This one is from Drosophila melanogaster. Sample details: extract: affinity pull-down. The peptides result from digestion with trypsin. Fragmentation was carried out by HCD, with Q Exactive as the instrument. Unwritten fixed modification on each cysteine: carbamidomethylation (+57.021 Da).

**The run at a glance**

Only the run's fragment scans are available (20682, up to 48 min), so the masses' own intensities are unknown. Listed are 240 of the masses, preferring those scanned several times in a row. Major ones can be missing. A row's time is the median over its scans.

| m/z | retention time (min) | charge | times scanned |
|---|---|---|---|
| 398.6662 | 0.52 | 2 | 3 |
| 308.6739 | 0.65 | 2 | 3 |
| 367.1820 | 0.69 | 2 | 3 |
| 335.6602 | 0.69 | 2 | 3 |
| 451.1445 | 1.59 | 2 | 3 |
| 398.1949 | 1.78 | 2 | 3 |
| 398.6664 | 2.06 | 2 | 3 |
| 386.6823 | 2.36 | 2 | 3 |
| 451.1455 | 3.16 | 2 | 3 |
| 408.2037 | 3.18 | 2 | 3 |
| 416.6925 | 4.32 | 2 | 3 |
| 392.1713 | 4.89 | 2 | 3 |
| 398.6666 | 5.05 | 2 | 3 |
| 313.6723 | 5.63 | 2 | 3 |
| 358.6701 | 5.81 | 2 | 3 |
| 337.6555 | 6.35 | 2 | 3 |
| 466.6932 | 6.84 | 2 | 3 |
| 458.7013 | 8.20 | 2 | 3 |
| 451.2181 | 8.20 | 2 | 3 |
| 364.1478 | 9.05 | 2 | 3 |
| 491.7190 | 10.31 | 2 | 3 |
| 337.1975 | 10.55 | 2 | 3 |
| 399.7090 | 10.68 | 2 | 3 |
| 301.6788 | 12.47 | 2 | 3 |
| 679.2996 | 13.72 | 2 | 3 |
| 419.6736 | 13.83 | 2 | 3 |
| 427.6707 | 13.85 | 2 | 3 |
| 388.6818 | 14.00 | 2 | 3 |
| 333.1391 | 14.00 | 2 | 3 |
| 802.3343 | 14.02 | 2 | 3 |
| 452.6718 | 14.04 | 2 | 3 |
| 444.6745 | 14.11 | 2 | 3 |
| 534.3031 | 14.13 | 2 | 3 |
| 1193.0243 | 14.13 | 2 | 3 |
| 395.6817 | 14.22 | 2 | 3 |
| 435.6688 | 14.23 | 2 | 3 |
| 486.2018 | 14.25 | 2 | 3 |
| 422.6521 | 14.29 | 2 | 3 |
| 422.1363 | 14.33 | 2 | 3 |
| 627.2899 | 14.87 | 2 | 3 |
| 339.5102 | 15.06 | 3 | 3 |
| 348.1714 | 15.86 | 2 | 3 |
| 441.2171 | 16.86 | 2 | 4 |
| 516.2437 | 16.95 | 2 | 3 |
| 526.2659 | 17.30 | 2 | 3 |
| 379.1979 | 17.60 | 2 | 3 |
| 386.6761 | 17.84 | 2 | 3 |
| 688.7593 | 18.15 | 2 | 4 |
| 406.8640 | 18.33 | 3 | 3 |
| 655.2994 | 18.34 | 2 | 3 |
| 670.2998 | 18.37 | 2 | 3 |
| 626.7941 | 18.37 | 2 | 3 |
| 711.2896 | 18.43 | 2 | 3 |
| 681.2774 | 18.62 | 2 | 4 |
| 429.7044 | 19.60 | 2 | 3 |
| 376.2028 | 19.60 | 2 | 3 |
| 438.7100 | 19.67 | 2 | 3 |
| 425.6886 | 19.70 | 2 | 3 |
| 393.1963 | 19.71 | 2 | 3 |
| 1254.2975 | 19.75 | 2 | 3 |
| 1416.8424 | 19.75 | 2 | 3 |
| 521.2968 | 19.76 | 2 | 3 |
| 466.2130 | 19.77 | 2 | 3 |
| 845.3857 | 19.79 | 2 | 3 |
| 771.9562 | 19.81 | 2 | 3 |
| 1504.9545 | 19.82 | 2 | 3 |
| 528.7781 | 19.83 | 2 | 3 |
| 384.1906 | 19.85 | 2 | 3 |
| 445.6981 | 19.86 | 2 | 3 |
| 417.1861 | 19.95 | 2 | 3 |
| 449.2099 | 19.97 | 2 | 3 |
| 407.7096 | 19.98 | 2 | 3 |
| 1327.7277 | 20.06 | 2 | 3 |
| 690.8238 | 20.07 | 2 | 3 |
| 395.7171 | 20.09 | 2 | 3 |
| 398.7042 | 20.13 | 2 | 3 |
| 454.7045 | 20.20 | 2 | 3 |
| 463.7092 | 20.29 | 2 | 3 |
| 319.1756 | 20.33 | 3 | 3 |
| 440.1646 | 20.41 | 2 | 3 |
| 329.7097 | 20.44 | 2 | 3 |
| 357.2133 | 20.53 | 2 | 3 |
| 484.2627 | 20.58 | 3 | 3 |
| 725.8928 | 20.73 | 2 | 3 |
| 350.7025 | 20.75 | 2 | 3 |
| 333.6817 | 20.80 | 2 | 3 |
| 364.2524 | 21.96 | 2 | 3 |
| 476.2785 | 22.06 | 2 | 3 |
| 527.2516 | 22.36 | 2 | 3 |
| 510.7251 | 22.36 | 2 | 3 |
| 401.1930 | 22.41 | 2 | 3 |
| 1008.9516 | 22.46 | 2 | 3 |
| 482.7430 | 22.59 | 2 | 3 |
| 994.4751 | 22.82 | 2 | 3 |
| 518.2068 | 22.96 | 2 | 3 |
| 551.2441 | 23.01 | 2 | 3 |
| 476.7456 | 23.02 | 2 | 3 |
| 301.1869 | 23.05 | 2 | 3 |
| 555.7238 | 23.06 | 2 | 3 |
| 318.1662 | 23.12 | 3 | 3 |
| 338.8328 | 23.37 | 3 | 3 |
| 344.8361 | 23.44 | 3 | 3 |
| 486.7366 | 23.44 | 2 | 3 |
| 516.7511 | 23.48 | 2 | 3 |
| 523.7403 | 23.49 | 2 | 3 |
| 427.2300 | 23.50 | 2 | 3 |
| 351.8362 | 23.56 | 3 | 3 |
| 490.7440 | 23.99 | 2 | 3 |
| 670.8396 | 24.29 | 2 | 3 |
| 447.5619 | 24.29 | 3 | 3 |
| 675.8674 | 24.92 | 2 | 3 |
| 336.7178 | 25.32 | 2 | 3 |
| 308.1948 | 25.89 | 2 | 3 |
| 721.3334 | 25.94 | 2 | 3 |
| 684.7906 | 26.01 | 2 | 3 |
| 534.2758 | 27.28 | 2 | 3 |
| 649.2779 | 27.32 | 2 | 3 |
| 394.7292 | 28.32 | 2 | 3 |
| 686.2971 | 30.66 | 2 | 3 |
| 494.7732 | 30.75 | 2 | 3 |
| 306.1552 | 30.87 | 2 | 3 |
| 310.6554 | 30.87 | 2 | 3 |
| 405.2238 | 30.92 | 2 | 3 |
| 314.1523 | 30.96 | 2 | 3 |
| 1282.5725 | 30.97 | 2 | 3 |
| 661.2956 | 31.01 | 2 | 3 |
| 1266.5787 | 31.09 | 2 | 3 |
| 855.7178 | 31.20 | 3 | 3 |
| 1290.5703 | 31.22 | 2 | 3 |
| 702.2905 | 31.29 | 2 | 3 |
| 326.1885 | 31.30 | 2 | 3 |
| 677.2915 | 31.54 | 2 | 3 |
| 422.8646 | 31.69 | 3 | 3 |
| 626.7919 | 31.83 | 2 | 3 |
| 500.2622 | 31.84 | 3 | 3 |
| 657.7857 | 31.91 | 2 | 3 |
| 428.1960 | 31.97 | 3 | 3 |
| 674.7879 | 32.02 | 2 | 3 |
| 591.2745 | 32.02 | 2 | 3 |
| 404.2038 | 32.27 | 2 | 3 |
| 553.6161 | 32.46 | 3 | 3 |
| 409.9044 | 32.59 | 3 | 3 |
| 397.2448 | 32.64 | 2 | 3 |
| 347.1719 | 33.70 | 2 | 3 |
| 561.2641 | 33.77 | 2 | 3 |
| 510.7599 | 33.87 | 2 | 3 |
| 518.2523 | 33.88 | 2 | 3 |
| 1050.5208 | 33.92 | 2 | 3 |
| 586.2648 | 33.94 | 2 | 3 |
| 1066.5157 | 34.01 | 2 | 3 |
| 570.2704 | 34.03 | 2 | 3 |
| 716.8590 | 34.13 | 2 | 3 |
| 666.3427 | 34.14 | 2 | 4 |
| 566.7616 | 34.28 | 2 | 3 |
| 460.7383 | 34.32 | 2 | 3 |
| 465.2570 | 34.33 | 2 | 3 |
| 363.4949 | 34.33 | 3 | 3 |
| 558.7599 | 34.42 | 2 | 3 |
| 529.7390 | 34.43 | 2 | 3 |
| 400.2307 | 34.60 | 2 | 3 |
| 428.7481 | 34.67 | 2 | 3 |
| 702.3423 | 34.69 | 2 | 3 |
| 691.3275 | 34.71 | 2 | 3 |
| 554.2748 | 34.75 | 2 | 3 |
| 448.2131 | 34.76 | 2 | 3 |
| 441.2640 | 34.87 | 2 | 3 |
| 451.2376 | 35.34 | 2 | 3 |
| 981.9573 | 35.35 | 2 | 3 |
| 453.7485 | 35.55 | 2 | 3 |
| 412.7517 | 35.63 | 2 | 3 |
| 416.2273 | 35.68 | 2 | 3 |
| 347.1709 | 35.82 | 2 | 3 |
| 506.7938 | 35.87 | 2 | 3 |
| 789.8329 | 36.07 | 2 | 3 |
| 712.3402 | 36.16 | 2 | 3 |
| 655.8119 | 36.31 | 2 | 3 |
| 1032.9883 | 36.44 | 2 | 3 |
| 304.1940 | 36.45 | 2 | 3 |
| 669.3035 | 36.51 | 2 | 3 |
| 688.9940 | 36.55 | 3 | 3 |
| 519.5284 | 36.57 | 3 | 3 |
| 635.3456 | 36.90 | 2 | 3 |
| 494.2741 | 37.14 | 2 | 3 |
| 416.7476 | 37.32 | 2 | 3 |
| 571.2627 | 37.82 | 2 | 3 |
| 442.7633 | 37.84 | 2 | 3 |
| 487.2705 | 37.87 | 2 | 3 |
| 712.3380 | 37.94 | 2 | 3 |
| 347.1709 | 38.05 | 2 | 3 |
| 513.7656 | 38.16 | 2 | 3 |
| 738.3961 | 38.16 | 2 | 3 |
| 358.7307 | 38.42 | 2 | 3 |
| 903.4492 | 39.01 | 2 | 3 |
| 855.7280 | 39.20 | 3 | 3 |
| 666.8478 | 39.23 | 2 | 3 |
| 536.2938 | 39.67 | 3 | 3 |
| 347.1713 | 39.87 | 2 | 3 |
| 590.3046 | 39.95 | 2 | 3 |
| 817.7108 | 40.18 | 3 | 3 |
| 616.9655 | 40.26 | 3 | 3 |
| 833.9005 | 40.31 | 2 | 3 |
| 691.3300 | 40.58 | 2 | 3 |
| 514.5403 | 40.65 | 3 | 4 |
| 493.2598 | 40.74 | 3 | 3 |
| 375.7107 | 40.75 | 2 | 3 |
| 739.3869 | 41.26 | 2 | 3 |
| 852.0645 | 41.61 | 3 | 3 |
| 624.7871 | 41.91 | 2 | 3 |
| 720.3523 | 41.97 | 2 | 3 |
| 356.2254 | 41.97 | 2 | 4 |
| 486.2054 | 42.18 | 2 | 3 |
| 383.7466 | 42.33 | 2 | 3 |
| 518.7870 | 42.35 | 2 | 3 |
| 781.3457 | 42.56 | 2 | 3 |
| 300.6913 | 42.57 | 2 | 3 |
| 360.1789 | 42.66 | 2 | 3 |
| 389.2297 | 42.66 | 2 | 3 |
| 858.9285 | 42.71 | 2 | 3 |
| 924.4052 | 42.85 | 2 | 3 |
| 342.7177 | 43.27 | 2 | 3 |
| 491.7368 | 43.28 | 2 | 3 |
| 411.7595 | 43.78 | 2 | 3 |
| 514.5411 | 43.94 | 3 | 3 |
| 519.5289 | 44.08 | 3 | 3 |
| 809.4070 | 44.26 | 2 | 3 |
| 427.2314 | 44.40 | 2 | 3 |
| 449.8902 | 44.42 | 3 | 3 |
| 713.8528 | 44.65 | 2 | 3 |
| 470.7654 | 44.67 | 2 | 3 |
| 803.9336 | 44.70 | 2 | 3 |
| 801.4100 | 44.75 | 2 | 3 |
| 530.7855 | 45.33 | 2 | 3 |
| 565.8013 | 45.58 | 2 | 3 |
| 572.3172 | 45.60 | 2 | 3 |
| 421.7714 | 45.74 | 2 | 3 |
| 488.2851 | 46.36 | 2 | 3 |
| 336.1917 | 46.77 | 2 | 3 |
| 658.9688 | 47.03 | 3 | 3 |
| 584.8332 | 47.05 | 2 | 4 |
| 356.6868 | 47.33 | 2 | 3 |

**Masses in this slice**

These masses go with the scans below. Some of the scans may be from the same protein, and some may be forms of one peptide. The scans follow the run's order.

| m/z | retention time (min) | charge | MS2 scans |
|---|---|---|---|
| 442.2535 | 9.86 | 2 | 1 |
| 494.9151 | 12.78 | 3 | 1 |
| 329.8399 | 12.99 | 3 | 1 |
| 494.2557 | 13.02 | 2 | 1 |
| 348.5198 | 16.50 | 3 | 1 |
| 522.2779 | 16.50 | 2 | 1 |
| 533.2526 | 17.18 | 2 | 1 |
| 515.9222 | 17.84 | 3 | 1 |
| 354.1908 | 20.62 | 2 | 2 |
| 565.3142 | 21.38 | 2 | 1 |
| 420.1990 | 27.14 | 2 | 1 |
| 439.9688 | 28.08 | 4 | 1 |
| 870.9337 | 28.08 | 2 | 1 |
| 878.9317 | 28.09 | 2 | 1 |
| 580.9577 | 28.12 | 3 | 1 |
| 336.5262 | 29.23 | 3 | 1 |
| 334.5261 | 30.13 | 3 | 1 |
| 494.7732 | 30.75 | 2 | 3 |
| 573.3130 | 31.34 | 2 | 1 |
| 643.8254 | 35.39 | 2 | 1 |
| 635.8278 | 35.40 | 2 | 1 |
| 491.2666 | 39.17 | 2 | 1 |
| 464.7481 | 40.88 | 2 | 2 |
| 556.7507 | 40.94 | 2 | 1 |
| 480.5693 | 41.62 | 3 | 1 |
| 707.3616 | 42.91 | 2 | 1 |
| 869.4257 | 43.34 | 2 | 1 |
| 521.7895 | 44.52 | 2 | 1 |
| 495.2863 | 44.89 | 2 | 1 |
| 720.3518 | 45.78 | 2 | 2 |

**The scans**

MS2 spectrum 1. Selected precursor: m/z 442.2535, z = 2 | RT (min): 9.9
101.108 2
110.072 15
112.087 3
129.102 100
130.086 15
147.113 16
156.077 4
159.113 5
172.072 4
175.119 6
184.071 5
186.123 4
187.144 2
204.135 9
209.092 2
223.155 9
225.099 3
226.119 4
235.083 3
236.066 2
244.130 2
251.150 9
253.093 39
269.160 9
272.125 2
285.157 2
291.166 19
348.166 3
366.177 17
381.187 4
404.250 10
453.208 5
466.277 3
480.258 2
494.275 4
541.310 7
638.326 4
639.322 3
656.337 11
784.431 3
Assignments: {"y1 +K": 147.113, "y2 +G": 204.135, "y3 +S": 291.166, "y4 +I": 404.250, "y5 +H": 541.310, "y6 +D": 656.337, "y7 +K": 784.431, "b4": 480.258, "y1-H2O": 129.102, "y1-NH3": 130.086, "y2-H2O": 186.123, "y6-H2O": 638.326, "internal DHI": 366.177, "internal KDH": 381.187, "internal DHIS": 453.208, "internal KDHI": 494.275, "imm. K": 101.108, "imm. H": 110.072}
Putative peptide: VKDHISGK [secure]
Protein: Glycerol-3-phosphate dehydrogenase (Gpo1, Q7K569)

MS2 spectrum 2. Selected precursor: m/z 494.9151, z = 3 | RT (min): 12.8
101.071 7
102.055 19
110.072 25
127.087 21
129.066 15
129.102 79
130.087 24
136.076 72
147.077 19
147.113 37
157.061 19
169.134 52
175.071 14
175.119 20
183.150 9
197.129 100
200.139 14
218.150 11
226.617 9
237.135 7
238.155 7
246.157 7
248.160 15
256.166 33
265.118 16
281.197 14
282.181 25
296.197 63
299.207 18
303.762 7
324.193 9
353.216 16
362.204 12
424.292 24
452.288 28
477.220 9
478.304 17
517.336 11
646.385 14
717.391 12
Assignments: {"y1 +K": 147.113, "y2 +T": 248.160, "y3 +N": 362.204, "b2 +SS": 175.071, "y1-H2O": 129.102, "y1-NH3": 130.087, "b2-H2O": 157.061, "a2": 147.077, "imm. Q": 101.071, "imm. H": 110.072}
Putative peptide: SSGPGGQHVNTVNTK [probable]
Protein: Large ribosomal subunit protein mL62 (CG6094, A0AQ14)

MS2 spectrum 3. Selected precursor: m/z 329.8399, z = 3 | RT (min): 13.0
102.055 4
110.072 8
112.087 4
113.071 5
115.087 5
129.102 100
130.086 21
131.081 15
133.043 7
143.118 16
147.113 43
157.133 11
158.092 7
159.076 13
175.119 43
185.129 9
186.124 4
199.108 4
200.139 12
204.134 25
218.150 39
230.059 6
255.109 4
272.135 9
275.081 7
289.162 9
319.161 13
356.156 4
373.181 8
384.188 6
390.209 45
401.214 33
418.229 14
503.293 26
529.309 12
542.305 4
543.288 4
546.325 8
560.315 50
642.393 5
Assignments: {"y1 +R": 175.119, "y3 +PE": 401.214, "y4 +K": 529.309, "y5 +L": 642.393, "y1-NH3": 158.092, "y3-NH3": 384.188, "imm. E": 102.055, "imm. R-NH3": 112.087, "imm. C(cam)": 133.043}
Putative peptide: ACNLKPER [secure]
Protein: Glycerol-3-phosphate dehydrogenase (Gpo1, Q7K569)

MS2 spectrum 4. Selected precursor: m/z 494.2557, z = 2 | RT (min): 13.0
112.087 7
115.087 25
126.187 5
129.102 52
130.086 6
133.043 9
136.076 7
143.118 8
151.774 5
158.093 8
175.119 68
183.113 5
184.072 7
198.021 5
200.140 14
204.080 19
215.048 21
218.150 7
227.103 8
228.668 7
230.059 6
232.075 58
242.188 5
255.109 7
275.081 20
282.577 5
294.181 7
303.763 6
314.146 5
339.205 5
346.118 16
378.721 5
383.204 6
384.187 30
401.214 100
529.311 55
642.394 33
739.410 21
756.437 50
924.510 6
Same neutral mass as scan 3, in a different charge state and at about the same time. Shared peaks include that scan's y1, y3, y4 and y5.
Assignments: {"y1 +R": 175.119, "y3 +PE": 401.214, "y4 +K": 529.311, "y5 +L": 642.394, "y6 +N": 756.437, "y6++": 378.721, "b2 +AC": 232.075, "b3 +N": 346.118, "y1-NH3": 158.093, "y3-H2O": 383.204, "y3-NH3": 384.187, "y6-NH3": 739.410, "a2": 204.080, "internal PE": 227.103, "internal LK": 242.188, "internal CN": 275.081, "imm. R-NH3": 112.087, "imm. C(cam)": 133.043}
Putative peptide: ACNLKPER [secure]
Protein: Glycerol-3-phosphate dehydrogenase (Gpo1, Q7K569)

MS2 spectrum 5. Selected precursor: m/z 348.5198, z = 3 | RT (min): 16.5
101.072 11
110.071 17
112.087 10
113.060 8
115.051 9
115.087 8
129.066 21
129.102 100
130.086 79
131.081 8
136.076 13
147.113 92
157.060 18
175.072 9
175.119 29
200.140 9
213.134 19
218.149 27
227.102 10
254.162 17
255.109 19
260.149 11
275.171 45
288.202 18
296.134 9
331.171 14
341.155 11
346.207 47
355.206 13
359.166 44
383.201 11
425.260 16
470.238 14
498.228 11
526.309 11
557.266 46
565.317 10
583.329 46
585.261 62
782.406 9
Assignments: {"y1 +K": 147.113, "y2 +A": 218.149, "y3 +G": 275.171, "y4 +A": 346.207, "b3 +SDR": 359.166, "b5 +PE": 585.261, "y1-H2O": 129.102, "y1-NH3": 130.086, "y2-H2O": 200.140, "b3-H2O": 341.155, "a2": 175.072, "a3": 331.171, "a5": 557.266, "internal AG-CO": 101.072, "internal AG": 129.066, "internal PE": 227.102, "internal RP": 254.162, "internal RPE": 383.201, "internal DRPE": 498.228, "imm. R-NH3": 112.087}
Putative peptide: SDRPELAGAK [secure]
Protein: LD07532p (wal, Q7KLW5)

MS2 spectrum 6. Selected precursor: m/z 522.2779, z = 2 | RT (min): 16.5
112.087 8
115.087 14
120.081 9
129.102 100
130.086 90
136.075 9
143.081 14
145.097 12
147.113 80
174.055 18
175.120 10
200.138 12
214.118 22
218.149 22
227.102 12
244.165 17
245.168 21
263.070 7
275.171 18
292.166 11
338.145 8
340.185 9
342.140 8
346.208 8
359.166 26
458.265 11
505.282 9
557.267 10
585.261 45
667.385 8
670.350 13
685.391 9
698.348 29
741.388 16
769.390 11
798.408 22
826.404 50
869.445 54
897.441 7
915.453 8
Same neutral mass as scan 5, in a different charge state and at about the same time. Recurring here: that scan's b3, b5, y1, y2, y3 and y4.
Assignments: {"y1 +K": 147.113, "y2 +A": 218.149, "y3 +G": 275.171, "y4 +A": 346.208, "y7 +PEL": 685.391, "b3 +SDR": 359.166, "b5 +PE": 585.261, "b6 +L": 698.348, "b8 +AG": 826.404, "b9 +A": 897.441, "y1-H2O": 129.102, "y1-NH3": 130.086, "y2-H2O": 200.138, "b3-NH3": 342.140, "a5": 557.267, "a6": 670.350, "a8": 798.408, "a9": 869.445, "internal PE": 227.102, "internal PEL": 340.185, "imm. R-NH3": 112.087}
Putative peptide: SDRPELAGAK [secure]
Protein: LD07532p (wal, Q7KLW5)

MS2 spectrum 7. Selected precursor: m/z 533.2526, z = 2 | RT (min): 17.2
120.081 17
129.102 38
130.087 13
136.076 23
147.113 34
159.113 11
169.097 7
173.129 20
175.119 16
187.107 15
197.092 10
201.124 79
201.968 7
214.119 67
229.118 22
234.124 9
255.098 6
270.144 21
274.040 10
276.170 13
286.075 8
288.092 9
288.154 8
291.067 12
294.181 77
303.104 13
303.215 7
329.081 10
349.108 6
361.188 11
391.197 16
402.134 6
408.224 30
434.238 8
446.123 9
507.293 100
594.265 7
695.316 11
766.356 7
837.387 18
Assignments: {"y1 +R": 175.119, "y2 +T": 276.170, "y4 +SA": 434.238, "y5 +C": 594.265, "y6 +T": 695.316, "y7 +A": 766.356, "y8 +A": 837.387, "b2 +DI": 229.118, "a2": 201.124}
Putative peptide: DIAATCSATR [secure]
Protein: Rho-type guanine nucleotide exchange factor, isoform F (RtGEF, A8DZ19)

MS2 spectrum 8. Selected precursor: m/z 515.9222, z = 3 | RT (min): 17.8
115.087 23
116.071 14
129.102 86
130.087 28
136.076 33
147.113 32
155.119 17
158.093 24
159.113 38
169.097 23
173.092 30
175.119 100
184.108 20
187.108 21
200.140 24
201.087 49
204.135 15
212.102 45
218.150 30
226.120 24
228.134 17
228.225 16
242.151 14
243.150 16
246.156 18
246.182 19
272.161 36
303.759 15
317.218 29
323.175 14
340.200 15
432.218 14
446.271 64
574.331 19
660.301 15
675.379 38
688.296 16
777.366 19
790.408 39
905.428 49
Assignments: {"y1 +R": 175.119, "y2 +A": 246.156, "y4 +SL": 446.271, "y5 +Q": 574.331, "y6 +T": 675.379, "y7 +D": 790.408, "y8 +D": 905.428, "b2 +VS": 187.108, "y1-NH3": 158.093, "b2-H2O": 169.097, "a2": 159.113, "internal SLA": 272.161, "internal PNK": 340.200}
Putative peptide: VSDPNKDDTQSLAR [secure]
Protein: Glycerol-3-phosphate dehydrogenase (Gpo1, Q7K569)

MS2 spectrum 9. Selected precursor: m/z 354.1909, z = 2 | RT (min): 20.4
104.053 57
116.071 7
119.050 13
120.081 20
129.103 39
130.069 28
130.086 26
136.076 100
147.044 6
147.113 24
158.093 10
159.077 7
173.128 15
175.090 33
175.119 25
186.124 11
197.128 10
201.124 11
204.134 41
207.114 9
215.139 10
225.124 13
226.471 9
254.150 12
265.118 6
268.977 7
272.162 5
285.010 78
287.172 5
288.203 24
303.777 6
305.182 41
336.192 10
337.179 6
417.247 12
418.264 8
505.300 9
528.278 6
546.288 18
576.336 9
Assignments: {"y1 +K": 147.113, "y2 +G": 204.134, "y3 +T": 305.182, "y4 +L": 418.264, "y5 +S": 505.300, "y6 +A": 576.336, "y1-H2O": 129.103, "y1-NH3": 130.086, "y2-H2O": 186.124, "y3-H2O": 287.172, "y4-NH3++": 201.124, "a2": 175.090, "internal ASL-H2O": 254.150, "internal ASL": 272.162, "imm. M": 104.053}
Putative peptide: MASLTGK [secure]
Protein: Glycerol-3-phosphate dehydrogenase (Gpo1, Q7K569)

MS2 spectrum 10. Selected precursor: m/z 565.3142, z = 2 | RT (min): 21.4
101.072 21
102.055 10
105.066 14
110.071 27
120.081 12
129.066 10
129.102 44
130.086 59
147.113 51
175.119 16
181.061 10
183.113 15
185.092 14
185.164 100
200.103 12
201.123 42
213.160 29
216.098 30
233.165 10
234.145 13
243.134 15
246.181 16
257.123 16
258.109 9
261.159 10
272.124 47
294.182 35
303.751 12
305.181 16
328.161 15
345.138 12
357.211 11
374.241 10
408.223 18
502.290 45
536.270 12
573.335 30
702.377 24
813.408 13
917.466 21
Assignments: {"y1 +K": 147.113, "y2 +V": 246.181, "y3 +Q": 374.241, "y6 +AGA": 573.335, "y7 +E": 702.377, "y9 +SQ": 917.466, "b2 +VL": 213.160, "y1-H2O": 129.102, "y1-NH3": 130.086, "y3-NH3": 357.211, "y8-NH3": 813.408, "a2": 185.164, "internal AG": 129.066, "internal LS-H2O": 183.113, "internal AQ": 200.103, "internal LS": 201.123, "internal SQ": 216.098, "internal GAQ": 257.123, "internal QE": 258.109, "internal AGAQ": 328.161, "internal SQE": 345.138, "imm. Q": 101.072, "imm. E": 102.055}
Putative peptide: VLSQEAGAQVK [secure]
Protein: Adenylosuccinate lyase (Adsl, Q95SP9)

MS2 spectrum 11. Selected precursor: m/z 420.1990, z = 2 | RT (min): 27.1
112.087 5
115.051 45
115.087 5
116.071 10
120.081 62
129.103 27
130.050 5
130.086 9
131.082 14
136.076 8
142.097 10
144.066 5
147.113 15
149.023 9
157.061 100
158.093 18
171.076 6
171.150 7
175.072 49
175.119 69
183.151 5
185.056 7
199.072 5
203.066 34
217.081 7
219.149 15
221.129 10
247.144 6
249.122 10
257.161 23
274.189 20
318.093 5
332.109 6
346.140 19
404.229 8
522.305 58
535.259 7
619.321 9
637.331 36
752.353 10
Assignments: {"y1 +R": 175.119, "y2 +V": 274.189, "y4 +TF": 522.305, "y5 +D": 637.331, "y6 +D": 752.353, "b2 +SD": 203.066, "b3 +D": 318.093, "y1-NH3": 158.093, "y2-NH3": 257.161, "y3-NH3": 404.229, "y5-H2O": 619.321, "b2-H2O": 185.056, "a2": 175.072, "internal DT-H2O": 199.072, "internal DT": 217.081, "internal FV-CO": 219.149, "internal TF-CO": 221.129, "internal FV": 247.144, "internal TF": 249.122, "internal DDT": 332.109, "imm. R-NH3": 112.087, "imm. F": 120.081}
Putative peptide: SDDTFVR [secure]
Protein: LD07532p (wal, Q7KLW5)

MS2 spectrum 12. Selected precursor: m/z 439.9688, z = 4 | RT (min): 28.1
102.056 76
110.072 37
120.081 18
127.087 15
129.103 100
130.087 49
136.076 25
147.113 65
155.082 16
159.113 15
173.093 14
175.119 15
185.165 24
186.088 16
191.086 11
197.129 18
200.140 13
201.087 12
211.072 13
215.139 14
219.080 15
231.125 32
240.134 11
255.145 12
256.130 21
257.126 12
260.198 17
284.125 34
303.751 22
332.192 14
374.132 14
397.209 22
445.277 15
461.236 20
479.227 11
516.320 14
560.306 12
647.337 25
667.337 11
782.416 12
Assignments: {"y1 +K": 147.113, "y2 +L": 260.198, "y4 +AN": 445.277, "y5 +A": 516.320, "y7 +HE": 782.416, "b2 +M[Oxidation]A": 219.080, "y1-H2O": 129.103, "y1-NH3": 130.087, "b2-CH4SO": 155.082, "b3-CH4SO": 284.125, "b4-CH4SO": 397.209, "b8-H2O++": 479.227, "a2": 191.086, "internal AAN": 257.126, "imm. E": 102.056, "imm. H": 110.072}
Putative peptide: M[Oxidation]AELEEQKHEAANLK [probable]
Protein: Glycerol-3-phosphate dehydrogenase (Gpo1, Q7K569)

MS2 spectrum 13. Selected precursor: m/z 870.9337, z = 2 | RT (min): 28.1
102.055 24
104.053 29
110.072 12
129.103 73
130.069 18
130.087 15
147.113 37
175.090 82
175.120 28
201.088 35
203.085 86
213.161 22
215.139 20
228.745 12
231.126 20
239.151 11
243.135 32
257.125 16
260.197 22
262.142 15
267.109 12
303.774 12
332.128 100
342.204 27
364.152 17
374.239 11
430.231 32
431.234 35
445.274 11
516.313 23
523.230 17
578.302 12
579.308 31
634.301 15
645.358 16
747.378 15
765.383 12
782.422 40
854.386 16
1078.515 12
Relative to scan 12, the neutral mass is about 15.99 Da lighter. Shared peaks include scan 12's y1, y2, y4, y5 and y7. Moved by the same mass: scan 12's b2 to 203.085.
Assignments: {"y1 +K": 147.113, "y2 +L": 260.197, "y3 +N": 374.239, "y4 +A": 445.274, "y5 +A": 516.313, "y6 +E": 645.358, "y7 +H": 782.422, "b2 +MA": 203.085, "b3 +E": 332.128, "y1-H2O": 129.103, "y1-NH3": 130.087, "y7-NH3": 765.383, "b9-H2O": 1078.515, "a2": 175.090, "internal AE": 201.088, "internal EL-CO": 215.139, "internal EL": 243.135, "internal AAN": 257.125, "internal HE": 267.109, "imm. E": 102.055, "imm. M": 104.053, "imm. H": 110.072}
Putative peptide: MAELEEQKHEAANLK [secure]
Protein: Glycerol-3-phosphate dehydrogenase (Gpo1, Q7K569)

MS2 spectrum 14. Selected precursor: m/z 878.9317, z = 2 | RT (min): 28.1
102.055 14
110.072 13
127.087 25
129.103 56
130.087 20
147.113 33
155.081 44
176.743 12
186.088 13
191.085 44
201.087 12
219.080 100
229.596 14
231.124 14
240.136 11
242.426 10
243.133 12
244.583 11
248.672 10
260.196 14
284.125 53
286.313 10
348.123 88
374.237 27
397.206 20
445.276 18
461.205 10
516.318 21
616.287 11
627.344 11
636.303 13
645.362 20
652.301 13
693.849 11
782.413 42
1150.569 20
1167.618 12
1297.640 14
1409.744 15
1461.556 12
The same neutral mass as scan 12, in a different charge state and at about the same time. Shared peaks include scan 12's b2, y1, y2, y4, y5 and y7.
Assignments: {"y1 +K": 147.113, "y2 +L": 260.196, "y3 +N": 374.237, "y4 +A": 445.276, "y5 +A": 516.318, "y6 +E": 645.362, "y7 +H": 782.413, "y10 +EQK": 1167.618, "y12 +LE": 1409.744, "b2 +M[Oxidation]A": 219.080, "b3 +E": 348.123, "b4 +L": 461.205, "y1-H2O": 129.103, "y1-NH3": 130.087, "y6-H2O": 627.344, "y10-NH3": 1150.569, "b2-CH4SO": 155.081, "b3-CH4SO": 284.125, "b4-CH4SO": 397.206, "a2": 191.085, "internal AN": 186.088, "internal AE": 201.087, "internal EL": 243.133, "imm. E": 102.055, "imm. H": 110.072}
Putative peptide: M[Oxidation]AELEEQKHEAANLK [secure]
Protein: Glycerol-3-phosphate dehydrogenase (Gpo1, Q7K569)

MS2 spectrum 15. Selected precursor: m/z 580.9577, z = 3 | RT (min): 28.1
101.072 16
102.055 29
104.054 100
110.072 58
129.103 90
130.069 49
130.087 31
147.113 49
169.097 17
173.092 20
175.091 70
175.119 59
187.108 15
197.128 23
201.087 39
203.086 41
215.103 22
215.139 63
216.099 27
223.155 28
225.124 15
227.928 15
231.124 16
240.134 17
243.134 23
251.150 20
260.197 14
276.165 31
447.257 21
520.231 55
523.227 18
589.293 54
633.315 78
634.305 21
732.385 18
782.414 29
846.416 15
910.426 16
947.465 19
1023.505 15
The same neutral mass as scan 13, at another charge and at about the same time. Recurring here: that scan's b2, y1, y2 and y7.
Assignments: {"y1 +K": 147.113, "y2 +L": 260.197, "y7": 782.414, "b2 +MA": 203.086, "y1-H2O": 129.103, "y1-NH3": 130.087, "a2": 175.091, "imm. Q": 101.072, "imm. E": 102.055, "imm. M": 104.054, "imm. H": 110.072}
Putative peptide: MAELEEQKHEAANLK [probable]
Protein: Glycerol-3-phosphate dehydrogenase (Gpo1, Q7K569)

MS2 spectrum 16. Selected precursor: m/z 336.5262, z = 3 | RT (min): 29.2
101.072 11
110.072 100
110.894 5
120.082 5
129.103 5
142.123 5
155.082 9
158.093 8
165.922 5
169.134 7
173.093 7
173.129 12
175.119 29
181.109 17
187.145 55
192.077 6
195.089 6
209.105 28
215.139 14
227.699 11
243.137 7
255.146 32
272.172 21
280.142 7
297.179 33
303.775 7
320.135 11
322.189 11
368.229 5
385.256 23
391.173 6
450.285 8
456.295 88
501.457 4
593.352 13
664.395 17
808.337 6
Assignments: {"y1 +R": 175.119, "y2 +P": 272.172, "y3 +L": 385.256, "y4 +A": 456.295, "y5 +H": 593.352, "y5++": 297.179, "y6 +A": 664.395, "b2 +TL": 215.139, "y1-NH3": 158.093, "y2-NH3": 255.146, "y3-NH3": 368.229, "a2": 187.145, "internal AH-CO": 181.109, "internal AH": 209.105, "internal AHA": 280.142, "internal HAL": 322.189, "imm. H": 110.072}
Putative peptide: TLEAHALPR [secure]
Protein: Pyruvate dehydrogenase E1 component subunit beta, mitochondrial (Pdhb, Q7K5K3)

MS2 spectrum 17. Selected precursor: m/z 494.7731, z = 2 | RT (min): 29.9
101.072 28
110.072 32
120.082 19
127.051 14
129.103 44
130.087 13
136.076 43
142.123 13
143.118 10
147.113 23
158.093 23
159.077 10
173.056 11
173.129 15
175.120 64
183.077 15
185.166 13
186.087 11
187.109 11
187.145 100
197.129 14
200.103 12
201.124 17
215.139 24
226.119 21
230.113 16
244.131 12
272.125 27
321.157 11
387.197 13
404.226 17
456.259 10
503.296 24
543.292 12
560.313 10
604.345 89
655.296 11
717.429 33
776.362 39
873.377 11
Assignments: {"y1 +R": 175.120, "y3 +TQ": 404.226, "y4 +V": 503.296, "y5 +T": 604.345, "y6 +I": 717.429, "b2 +GD": 173.056, "b3 +V": 272.125, "y1-NH3": 158.093, "y3-NH3": 387.197, "a3": 244.131, "imm. Q": 101.072}
Putative peptide: GDVITVTQR [secure]
Protein: Rho-type guanine nucleotide exchange factor, isoform F (RtGEF, A8DZ19)

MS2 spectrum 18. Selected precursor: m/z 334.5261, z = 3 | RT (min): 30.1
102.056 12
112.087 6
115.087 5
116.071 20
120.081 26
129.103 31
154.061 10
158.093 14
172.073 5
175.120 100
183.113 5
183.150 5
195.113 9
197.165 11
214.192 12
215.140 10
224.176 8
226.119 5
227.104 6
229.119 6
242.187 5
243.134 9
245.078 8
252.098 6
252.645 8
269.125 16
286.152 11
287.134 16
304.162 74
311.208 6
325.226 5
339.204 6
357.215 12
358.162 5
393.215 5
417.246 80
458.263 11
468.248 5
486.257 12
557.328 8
Assignments: {"y1 +R": 175.120, "y2 +E": 304.162, "y3 +I": 417.246, "b2 +KL": 242.187, "b3 +D": 357.215, "b4 +E": 486.257, "y1-NH3": 158.093, "y2-H2O": 286.152, "y2-NH3": 287.134, "b2-H2O": 224.176, "b3-H2O": 339.204, "b4-H2O": 468.248, "a2": 214.192, "a4": 458.263, "internal IE-CO": 215.140, "internal LD": 229.119, "internal IE": 243.134, "internal DE": 245.078, "internal LDE": 358.162, "imm. E": 102.056, "imm. R-NH3": 112.087}
Putative peptide: KLDEVIER [secure]
Protein: aldehyde dehydrogenase (NAD(+)) (Q4QPQ0)

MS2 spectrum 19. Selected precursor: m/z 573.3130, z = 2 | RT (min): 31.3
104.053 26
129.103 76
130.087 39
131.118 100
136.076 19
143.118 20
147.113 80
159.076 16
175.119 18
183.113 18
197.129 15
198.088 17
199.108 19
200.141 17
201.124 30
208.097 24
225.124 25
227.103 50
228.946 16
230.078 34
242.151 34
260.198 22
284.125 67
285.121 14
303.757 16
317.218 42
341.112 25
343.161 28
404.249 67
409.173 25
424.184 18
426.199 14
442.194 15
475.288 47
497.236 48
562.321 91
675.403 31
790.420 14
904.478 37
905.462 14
Assignments: {"y1 +K": 147.113, "y2 +L": 260.198, "y3 +G": 317.218, "y4 +S": 404.249, "y5 +A": 475.288, "y6 +S": 562.321, "y7 +I": 675.403, "y8 +D": 790.420, "y9 +N": 904.478, "b2 +IQ": 242.151, "y1-H2O": 129.103, "y1-NH3": 130.087, "b2-NH3": 225.124, "internal NDI": 343.161}
Putative peptide: IQNDISASGLK [secure]
Protein: Long-chain-fatty-acid--CoA ligase (ACSL1, Q9VVT8)

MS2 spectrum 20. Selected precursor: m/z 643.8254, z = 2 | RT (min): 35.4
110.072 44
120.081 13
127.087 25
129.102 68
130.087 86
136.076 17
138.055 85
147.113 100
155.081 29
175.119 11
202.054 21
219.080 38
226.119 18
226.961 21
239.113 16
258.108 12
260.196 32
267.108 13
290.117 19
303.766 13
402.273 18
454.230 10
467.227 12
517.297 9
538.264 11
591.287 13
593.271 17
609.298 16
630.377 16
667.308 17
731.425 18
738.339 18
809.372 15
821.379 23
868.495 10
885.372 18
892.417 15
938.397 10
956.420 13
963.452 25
Assignments: {"y1 +K": 147.113, "y2 +I": 260.196, "y4 +AA": 402.273, "y5 +D": 517.297, "y6 +I": 630.377, "y7 +T": 731.425, "y8 +H": 868.495, "b2 +AM[Oxidation]": 219.080, "b3 +A": 290.117, "b8": 885.372, "b9 +A": 956.420, "y1-H2O": 129.102, "y1-NH3": 130.087, "b2-CH4SO": 155.081, "b3-CH4SO": 226.119, "b6-CH4SO": 593.271, "b8-CH4SO": 821.379, "b9-CH4SO": 892.417, "b9-H2O": 938.397, "b10-CH4SO": 963.452, "internal HT": 239.113, "internal DAA": 258.108, "internal EH": 267.108, "internal HTID": 467.227, "imm. H": 110.072}
Putative peptide: AM[Oxidation]AEHTIDAAIK [secure]
Protein: Glycerol-3-phosphate dehydrogenase (Gpo1, Q7K569)

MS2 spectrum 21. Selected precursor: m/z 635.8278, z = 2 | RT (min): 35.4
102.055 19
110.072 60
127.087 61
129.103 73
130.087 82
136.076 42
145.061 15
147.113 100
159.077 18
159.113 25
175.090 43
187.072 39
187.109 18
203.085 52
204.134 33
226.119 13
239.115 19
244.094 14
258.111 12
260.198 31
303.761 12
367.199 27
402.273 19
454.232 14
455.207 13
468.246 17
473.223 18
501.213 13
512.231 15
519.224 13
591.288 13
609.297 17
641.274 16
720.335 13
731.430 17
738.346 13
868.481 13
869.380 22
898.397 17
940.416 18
Relative to scan 20, this peptide measures about 16.00 Da lighter. Shared peaks include that scan's y1, y2, y4, y7 and y8. Moved by the same mass: that scan's b2 to 203.085, b8 to 869.380, b9 to 940.416.
Assignments: {"y1 +K": 147.113, "y2 +I": 260.198, "y4 +AA": 402.273, "y7 +TID": 731.430, "y8 +H": 868.481, "b2 +AM": 203.085, "b6": 641.274, "b8 +ID": 869.380, "b9 +A": 940.416, "y1-H2O": 129.103, "y1-NH3": 130.087, "a2": 175.090, "internal DA-CO": 159.077, "internal DA": 187.072, "internal HT": 239.115, "internal DAA": 258.111, "imm. E": 102.055, "imm. H": 110.072}
Putative peptide: AMAEHTIDAAIK [secure]
Protein: Glycerol-3-phosphate dehydrogenase (Gpo1, Q7K569)

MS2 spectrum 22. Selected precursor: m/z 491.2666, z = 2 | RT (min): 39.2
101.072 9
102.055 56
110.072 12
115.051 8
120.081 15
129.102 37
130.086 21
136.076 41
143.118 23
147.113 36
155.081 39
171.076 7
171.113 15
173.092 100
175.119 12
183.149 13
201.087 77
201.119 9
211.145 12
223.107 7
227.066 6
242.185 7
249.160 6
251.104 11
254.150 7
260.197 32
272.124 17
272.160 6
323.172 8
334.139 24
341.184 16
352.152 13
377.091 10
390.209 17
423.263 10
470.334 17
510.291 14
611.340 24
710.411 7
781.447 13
Assignments: {"y1 +K": 147.113, "y2 +L": 260.197, "y3 +Y": 423.263, "y4 +S": 510.291, "y5 +T": 611.340, "y6 +V": 710.411, "y7 +A": 781.447, "b2 +AE": 201.087, "b3 +A": 272.124, "y1-H2O": 129.102, "y1-NH3": 130.086, "y2-H2O": 242.185, "a2": 173.092, "internal AV-CO": 143.118, "internal AV": 171.113, "internal SY-CO": 223.107, "internal SY": 251.104, "internal AVT-H2O": 254.150, "internal AVT": 272.160, "internal TSY-H2O": 334.139, "internal TSY": 352.152, "imm. E": 102.055, "imm. Y": 136.076}
Putative peptide: AEAVTSYLK [secure]
Protein: Glycerol-3-phosphate dehydrogenase (Gpo1, Q7K569)

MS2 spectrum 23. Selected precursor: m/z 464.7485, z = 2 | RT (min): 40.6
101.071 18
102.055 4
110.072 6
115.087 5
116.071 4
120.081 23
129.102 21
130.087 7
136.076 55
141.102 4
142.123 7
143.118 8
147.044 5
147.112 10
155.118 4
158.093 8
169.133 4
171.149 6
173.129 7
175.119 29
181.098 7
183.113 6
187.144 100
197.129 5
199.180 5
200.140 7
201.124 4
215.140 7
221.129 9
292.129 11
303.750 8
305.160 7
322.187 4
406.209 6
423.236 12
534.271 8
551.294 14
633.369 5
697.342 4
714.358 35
Assignments: {"y1 +R": 175.119, "y2 +F": 322.187, "y3 +T": 423.236, "y4 +Q": 551.294, "y5 +Y": 714.358, "b2 +TL": 215.140, "y1-NH3": 158.093, "y2-NH3": 305.160, "y3-NH3": 406.209, "y4-NH3": 534.271, "b2-H2O": 197.129, "a2": 187.144, "internal YQ": 292.129, "imm. Q": 101.071, "imm. F": 120.081, "imm. Y": 136.076}
Putative peptide: TLYQTFR [secure]
Protein: Long-chain-fatty-acid--CoA ligase (ACSL1, Q9VVT8)

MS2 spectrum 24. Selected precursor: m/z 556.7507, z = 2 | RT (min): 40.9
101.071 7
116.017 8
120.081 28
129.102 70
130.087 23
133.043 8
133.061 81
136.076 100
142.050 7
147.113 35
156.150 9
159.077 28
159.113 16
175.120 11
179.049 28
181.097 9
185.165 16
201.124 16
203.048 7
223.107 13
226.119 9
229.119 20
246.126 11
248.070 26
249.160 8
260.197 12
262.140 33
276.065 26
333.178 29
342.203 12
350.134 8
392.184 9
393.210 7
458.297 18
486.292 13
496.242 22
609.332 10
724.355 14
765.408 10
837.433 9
Assignments: {"y1 +R": 175.120, "y6": 724.355, "y7 +I": 837.433, "b2 +CD": 276.065, "a1": 133.043, "a2": 248.070, "imm. F": 120.081}
Putative peptide: CDICGKGFR [uncertain]
Protein: RT01033p (spdt, Q0IGR3), if the peptide is right

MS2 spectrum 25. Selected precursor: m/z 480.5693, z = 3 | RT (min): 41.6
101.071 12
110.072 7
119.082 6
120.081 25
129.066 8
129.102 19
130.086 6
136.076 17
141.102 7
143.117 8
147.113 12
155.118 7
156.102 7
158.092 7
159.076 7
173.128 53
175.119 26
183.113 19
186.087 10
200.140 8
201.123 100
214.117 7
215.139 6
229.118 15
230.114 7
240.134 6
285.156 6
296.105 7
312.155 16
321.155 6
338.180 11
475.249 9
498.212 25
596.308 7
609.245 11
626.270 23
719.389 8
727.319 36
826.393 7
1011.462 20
Assignments: {"y1 +R": 175.119, "y2 +Y": 338.180, "y3 +C": 498.212, "y4 +Q": 626.270, "y5 +T": 727.319, "y6 +V": 826.393, "y9 +GGA": 1011.462, "b2 +DL": 229.118, "y1-NH3": 158.092, "y2-NH3": 321.155, "y4-NH3": 609.245, "b3-H2O": 312.155, "b7-H2O": 596.308, "a2": 201.123, "internal GA": 129.066, "internal GGA": 186.087, "internal VGG": 214.117, "internal LT": 215.139, "internal TQ": 230.114, "internal VGGA": 285.156, "imm. Q": 101.071, "imm. Y": 136.076}
Putative peptide: DLTVGGAVTQCYR [secure]
Protein: Large ribosomal subunit protein eL20 (RpL18A, P41093)

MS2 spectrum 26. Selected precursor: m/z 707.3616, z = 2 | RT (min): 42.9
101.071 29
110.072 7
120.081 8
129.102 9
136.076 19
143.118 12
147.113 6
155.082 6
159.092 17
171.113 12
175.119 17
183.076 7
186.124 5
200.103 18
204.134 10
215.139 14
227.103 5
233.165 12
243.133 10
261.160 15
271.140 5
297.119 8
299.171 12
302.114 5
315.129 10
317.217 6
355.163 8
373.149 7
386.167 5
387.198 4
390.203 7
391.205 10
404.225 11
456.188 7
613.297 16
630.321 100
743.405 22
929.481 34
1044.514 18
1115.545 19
Assignments: {"y1 +R": 175.119, "y3 +QT": 404.225, "y5 +PE": 630.321, "y6 +I": 743.405, "y7 +W": 929.481, "y8 +D": 1044.514, "y9 +A": 1115.545, "b2 +VA": 171.113, "b3 +Q": 299.171, "y3-NH3": 387.198, "y5-NH3": 613.297, "a2": 143.118, "internal AQ": 200.103, "internal PE": 227.103, "internal AQA": 271.140, "internal DW": 302.114, "internal QAD": 315.129, "internal PEQ": 355.163, "internal ADW": 373.149, "internal AQAD": 386.167, "imm. Q": 101.071, "imm. W": 159.092}
Putative peptide: VAQADWIPEQTR [secure]
Protein: Large ribosomal subunit protein mL62 (CG6094, A0AQ14)

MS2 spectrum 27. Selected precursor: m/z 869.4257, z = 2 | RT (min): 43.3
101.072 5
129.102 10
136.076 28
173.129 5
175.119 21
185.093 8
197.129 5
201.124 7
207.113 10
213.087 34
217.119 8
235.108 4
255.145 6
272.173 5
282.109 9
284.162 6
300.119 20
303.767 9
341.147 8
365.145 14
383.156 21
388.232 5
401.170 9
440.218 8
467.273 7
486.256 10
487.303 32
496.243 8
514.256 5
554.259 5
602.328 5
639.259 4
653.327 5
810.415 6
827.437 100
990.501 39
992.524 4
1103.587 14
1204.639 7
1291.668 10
Assignments: {"y1 +R": 175.119, "y3 +NV": 388.232, "y4 +V": 487.303, "y5 +D": 602.328, "y7 +PQ": 827.437, "y8 +Y": 990.501, "y9 +L": 1103.587, "y10 +T": 1204.639, "y11 +S": 1291.668, "b2 +YA": 235.108, "y7-NH3": 810.415, "a2": 207.113, "internal PD-CO": 185.093, "internal PD": 213.087, "internal PDS-H2O": 282.109, "internal PDS": 300.119, "internal PQD": 341.147, "internal PDST": 401.170, "internal PQDV": 440.218, "internal PQDVN": 554.259, "internal PQDVNV": 653.327, "imm. Q": 101.072, "imm. Y": 136.076}
Putative peptide: YAPDSTLYPQDVNVR [secure]
Protein: GST-containing FLYWCH zinc-finger protein (gfzf, Q6NP69)

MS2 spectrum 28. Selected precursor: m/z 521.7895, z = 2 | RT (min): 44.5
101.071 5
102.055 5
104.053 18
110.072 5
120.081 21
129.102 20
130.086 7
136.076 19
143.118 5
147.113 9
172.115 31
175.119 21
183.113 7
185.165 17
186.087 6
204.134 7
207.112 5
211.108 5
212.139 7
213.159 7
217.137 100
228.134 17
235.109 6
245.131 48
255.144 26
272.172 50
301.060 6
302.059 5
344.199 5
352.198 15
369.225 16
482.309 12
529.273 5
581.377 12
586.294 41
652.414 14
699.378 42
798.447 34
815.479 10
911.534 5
Assignments: {"y1 +R": 175.119, "y2 +P": 272.172, "y4 +QE": 529.273, "y5 +G": 586.294, "y6 +L": 699.378, "y7 +V": 798.447, "y8 +L": 911.534, "b2 +ML": 245.131, "b3 +V": 344.199, "y2-NH3": 255.144, "a2": 217.137, "internal LV-CO": 185.165, "internal GQ": 186.087, "internal LV": 213.159, "imm. Q": 101.071, "imm. E": 102.055, "imm. M": 104.053}
Putative peptide: MLVLGQEPR [secure]
Protein: 26S proteasome non-ATPase regulatory subunit 14 (Rpn11, Q9V3H2)

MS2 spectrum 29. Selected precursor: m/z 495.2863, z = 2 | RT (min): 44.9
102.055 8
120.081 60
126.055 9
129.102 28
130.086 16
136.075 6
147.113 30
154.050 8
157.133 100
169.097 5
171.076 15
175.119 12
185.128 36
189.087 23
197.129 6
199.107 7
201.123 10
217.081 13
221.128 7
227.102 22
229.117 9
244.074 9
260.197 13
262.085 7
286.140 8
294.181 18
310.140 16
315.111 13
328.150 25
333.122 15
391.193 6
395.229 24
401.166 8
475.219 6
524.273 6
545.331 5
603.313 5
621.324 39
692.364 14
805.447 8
Assignments: {"y1 +K": 147.113, "y2 +F": 294.181, "y3 +T": 395.229, "y4 +E": 524.273, "y5 +P": 621.324, "y6 +A": 692.364, "y7 +I": 805.447, "b2 +AI": 185.128, "y1-H2O": 129.102, "y1-NH3": 130.086, "y5-H2O": 603.313, "a2": 157.133, "internal AP": 169.097, "internal PE-CO": 199.107, "internal PE": 227.102, "internal PET-H2O": 310.140, "internal PET": 328.150, "internal PETF": 475.219, "imm. E": 102.055, "imm. F": 120.081}
Putative peptide: AIIAPETFK [secure]
Protein: Medium-chain acyl-CoA ligase ACSF2, mitochondrial (Acsf2, Q9VMR6)

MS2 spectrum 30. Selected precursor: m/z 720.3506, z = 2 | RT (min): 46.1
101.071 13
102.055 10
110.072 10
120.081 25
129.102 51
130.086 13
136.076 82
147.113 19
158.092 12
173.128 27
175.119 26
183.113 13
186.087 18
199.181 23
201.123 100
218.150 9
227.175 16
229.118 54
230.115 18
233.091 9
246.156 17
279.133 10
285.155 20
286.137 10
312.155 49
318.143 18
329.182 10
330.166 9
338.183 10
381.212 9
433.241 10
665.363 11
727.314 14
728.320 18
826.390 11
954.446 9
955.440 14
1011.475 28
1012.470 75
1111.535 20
Same neutral mass as scan 25, in a different charge state, but 4 min later. Recurring here: scan 25's b2, y1, y2, y5, y6 and y9.
Assignments: {"y1 +R": 175.119, "y2 +Y": 338.183, "y5 +TQC": 727.314, "y6 +V": 826.390, "y8 +GA": 954.446, "y9 +G": 1011.475, "b2 +DL": 229.118, "b3 +T": 330.166, "y1-NH3": 158.092, "b3-H2O": 312.155, "a2": 201.123, "internal GGA": 186.087, "internal TQ": 230.115, "internal VGGA": 285.155, "internal VTQ": 329.182, "imm. Q": 101.071, "imm. Y": 136.076}
Putative peptide: DLTVGGAVTQCYR [secure]
Protein: Large ribosomal subunit protein eL20 (RpL18A, P41093)

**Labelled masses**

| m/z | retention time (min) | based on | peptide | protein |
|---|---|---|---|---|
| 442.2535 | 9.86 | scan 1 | VKDHISGK | Gpo1 |
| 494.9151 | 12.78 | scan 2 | SSGPGGQHVNTVNTK | Large ribosomal subunit protein mL62 (A0AQ14) |
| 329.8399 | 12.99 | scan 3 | ACNLKPER | Gpo1 |
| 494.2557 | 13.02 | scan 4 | ACNLKPER | Gpo1 |
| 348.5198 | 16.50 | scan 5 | SDRPELAGAK | wal |
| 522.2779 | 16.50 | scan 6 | SDRPELAGAK | wal |
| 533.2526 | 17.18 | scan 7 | DIAATCSATR | RtGEF |
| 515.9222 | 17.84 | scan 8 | VSDPNKDDTQSLAR | Gpo1 |
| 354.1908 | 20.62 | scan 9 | MASLTGK | Gpo1 |
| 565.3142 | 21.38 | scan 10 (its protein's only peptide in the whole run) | VLSQEAGAQVK | Adsl (rests on one peptide) |
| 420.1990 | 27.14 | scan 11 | SDDTFVR | wal |
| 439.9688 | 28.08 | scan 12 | M[Oxidation]AELEEQKHEAANLK | Gpo1 |
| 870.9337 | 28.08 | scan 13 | MAELEEQKHEAANLK | Gpo1 |
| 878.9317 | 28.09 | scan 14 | M[Oxidation]AELEEQKHEAANLK | Gpo1 |
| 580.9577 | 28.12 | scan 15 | MAELEEQKHEAANLK | Gpo1 |
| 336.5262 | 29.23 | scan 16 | TLEAHALPR | Pdhb |
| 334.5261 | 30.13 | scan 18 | KLDEVIER | aldehyde dehydrogenase (NAD(+)) (Q4QPQ0) |
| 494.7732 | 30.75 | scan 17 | GDVITVTQR | RtGEF |
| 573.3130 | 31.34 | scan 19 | IQNDISASGLK | ACSL1 |
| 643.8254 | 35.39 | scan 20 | AM[Oxidation]AEHTIDAAIK | Gpo1 |
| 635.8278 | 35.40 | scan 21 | AMAEHTIDAAIK | Gpo1 |
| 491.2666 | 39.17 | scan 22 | AEAVTSYLK | Gpo1 |
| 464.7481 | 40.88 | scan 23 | TLYQTFR | ACSL1 |
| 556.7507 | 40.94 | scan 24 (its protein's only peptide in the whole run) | CDICGKGFR (only a guess) | spdt, if the peptide is right (rests on one peptide) |
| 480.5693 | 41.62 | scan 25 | DLTVGGAVTQCYR | RpL18A |
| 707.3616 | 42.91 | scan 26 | VAQADWIPEQTR | Large ribosomal subunit protein mL62 (A0AQ14) |
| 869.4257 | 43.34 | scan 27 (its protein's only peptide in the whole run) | YAPDSTLYPQDVNVR | gfzf (rests on one peptide) |
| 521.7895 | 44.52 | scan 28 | MLVLGQEPR | Rpn11 |
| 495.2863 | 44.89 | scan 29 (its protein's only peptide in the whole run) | AIIAPETFK | Acsf2 (rests on one peptide) |
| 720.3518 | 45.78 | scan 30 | DLTVGGAVTQCYR | RpL18A |

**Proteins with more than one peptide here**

- Scans 1, 3, 4, 8, 9, 12, 13, 14, 15, 20, 21 and 22: 7 peptides of Glycerol-3-phosphate dehydrogenase (Gpo1, Q7K569). These scans cover residues 263-270, 398-411, 435-463, 506-512 and 699-713 of its 724 residues.
- Scans 2 and 26: 2 peptides of Large ribosomal subunit protein mL62 (CG6094, A0AQ14). These scans cover residues 77-91 and 98-109 of its 203 residues.
- Scans 5, 6 and 11: 2 peptides of LD07532p (wal, Q7KLW5). These scans cover residues 149-155 and 217-226 of its 340 residues.
- Scans 7 and 17: 2 peptides of Rho-type guanine nucleotide exchange factor, isoform F (RtGEF, A8DZ19). These scans cover residues 26-34 and 244-253 of its 1310 residues.
- Scans 19 and 23: 2 peptides of Long-chain-fatty-acid--CoA ligase (ACSL1, Q9VVT8). These scans cover residues 103-109 and 383-393 of its 704 residues.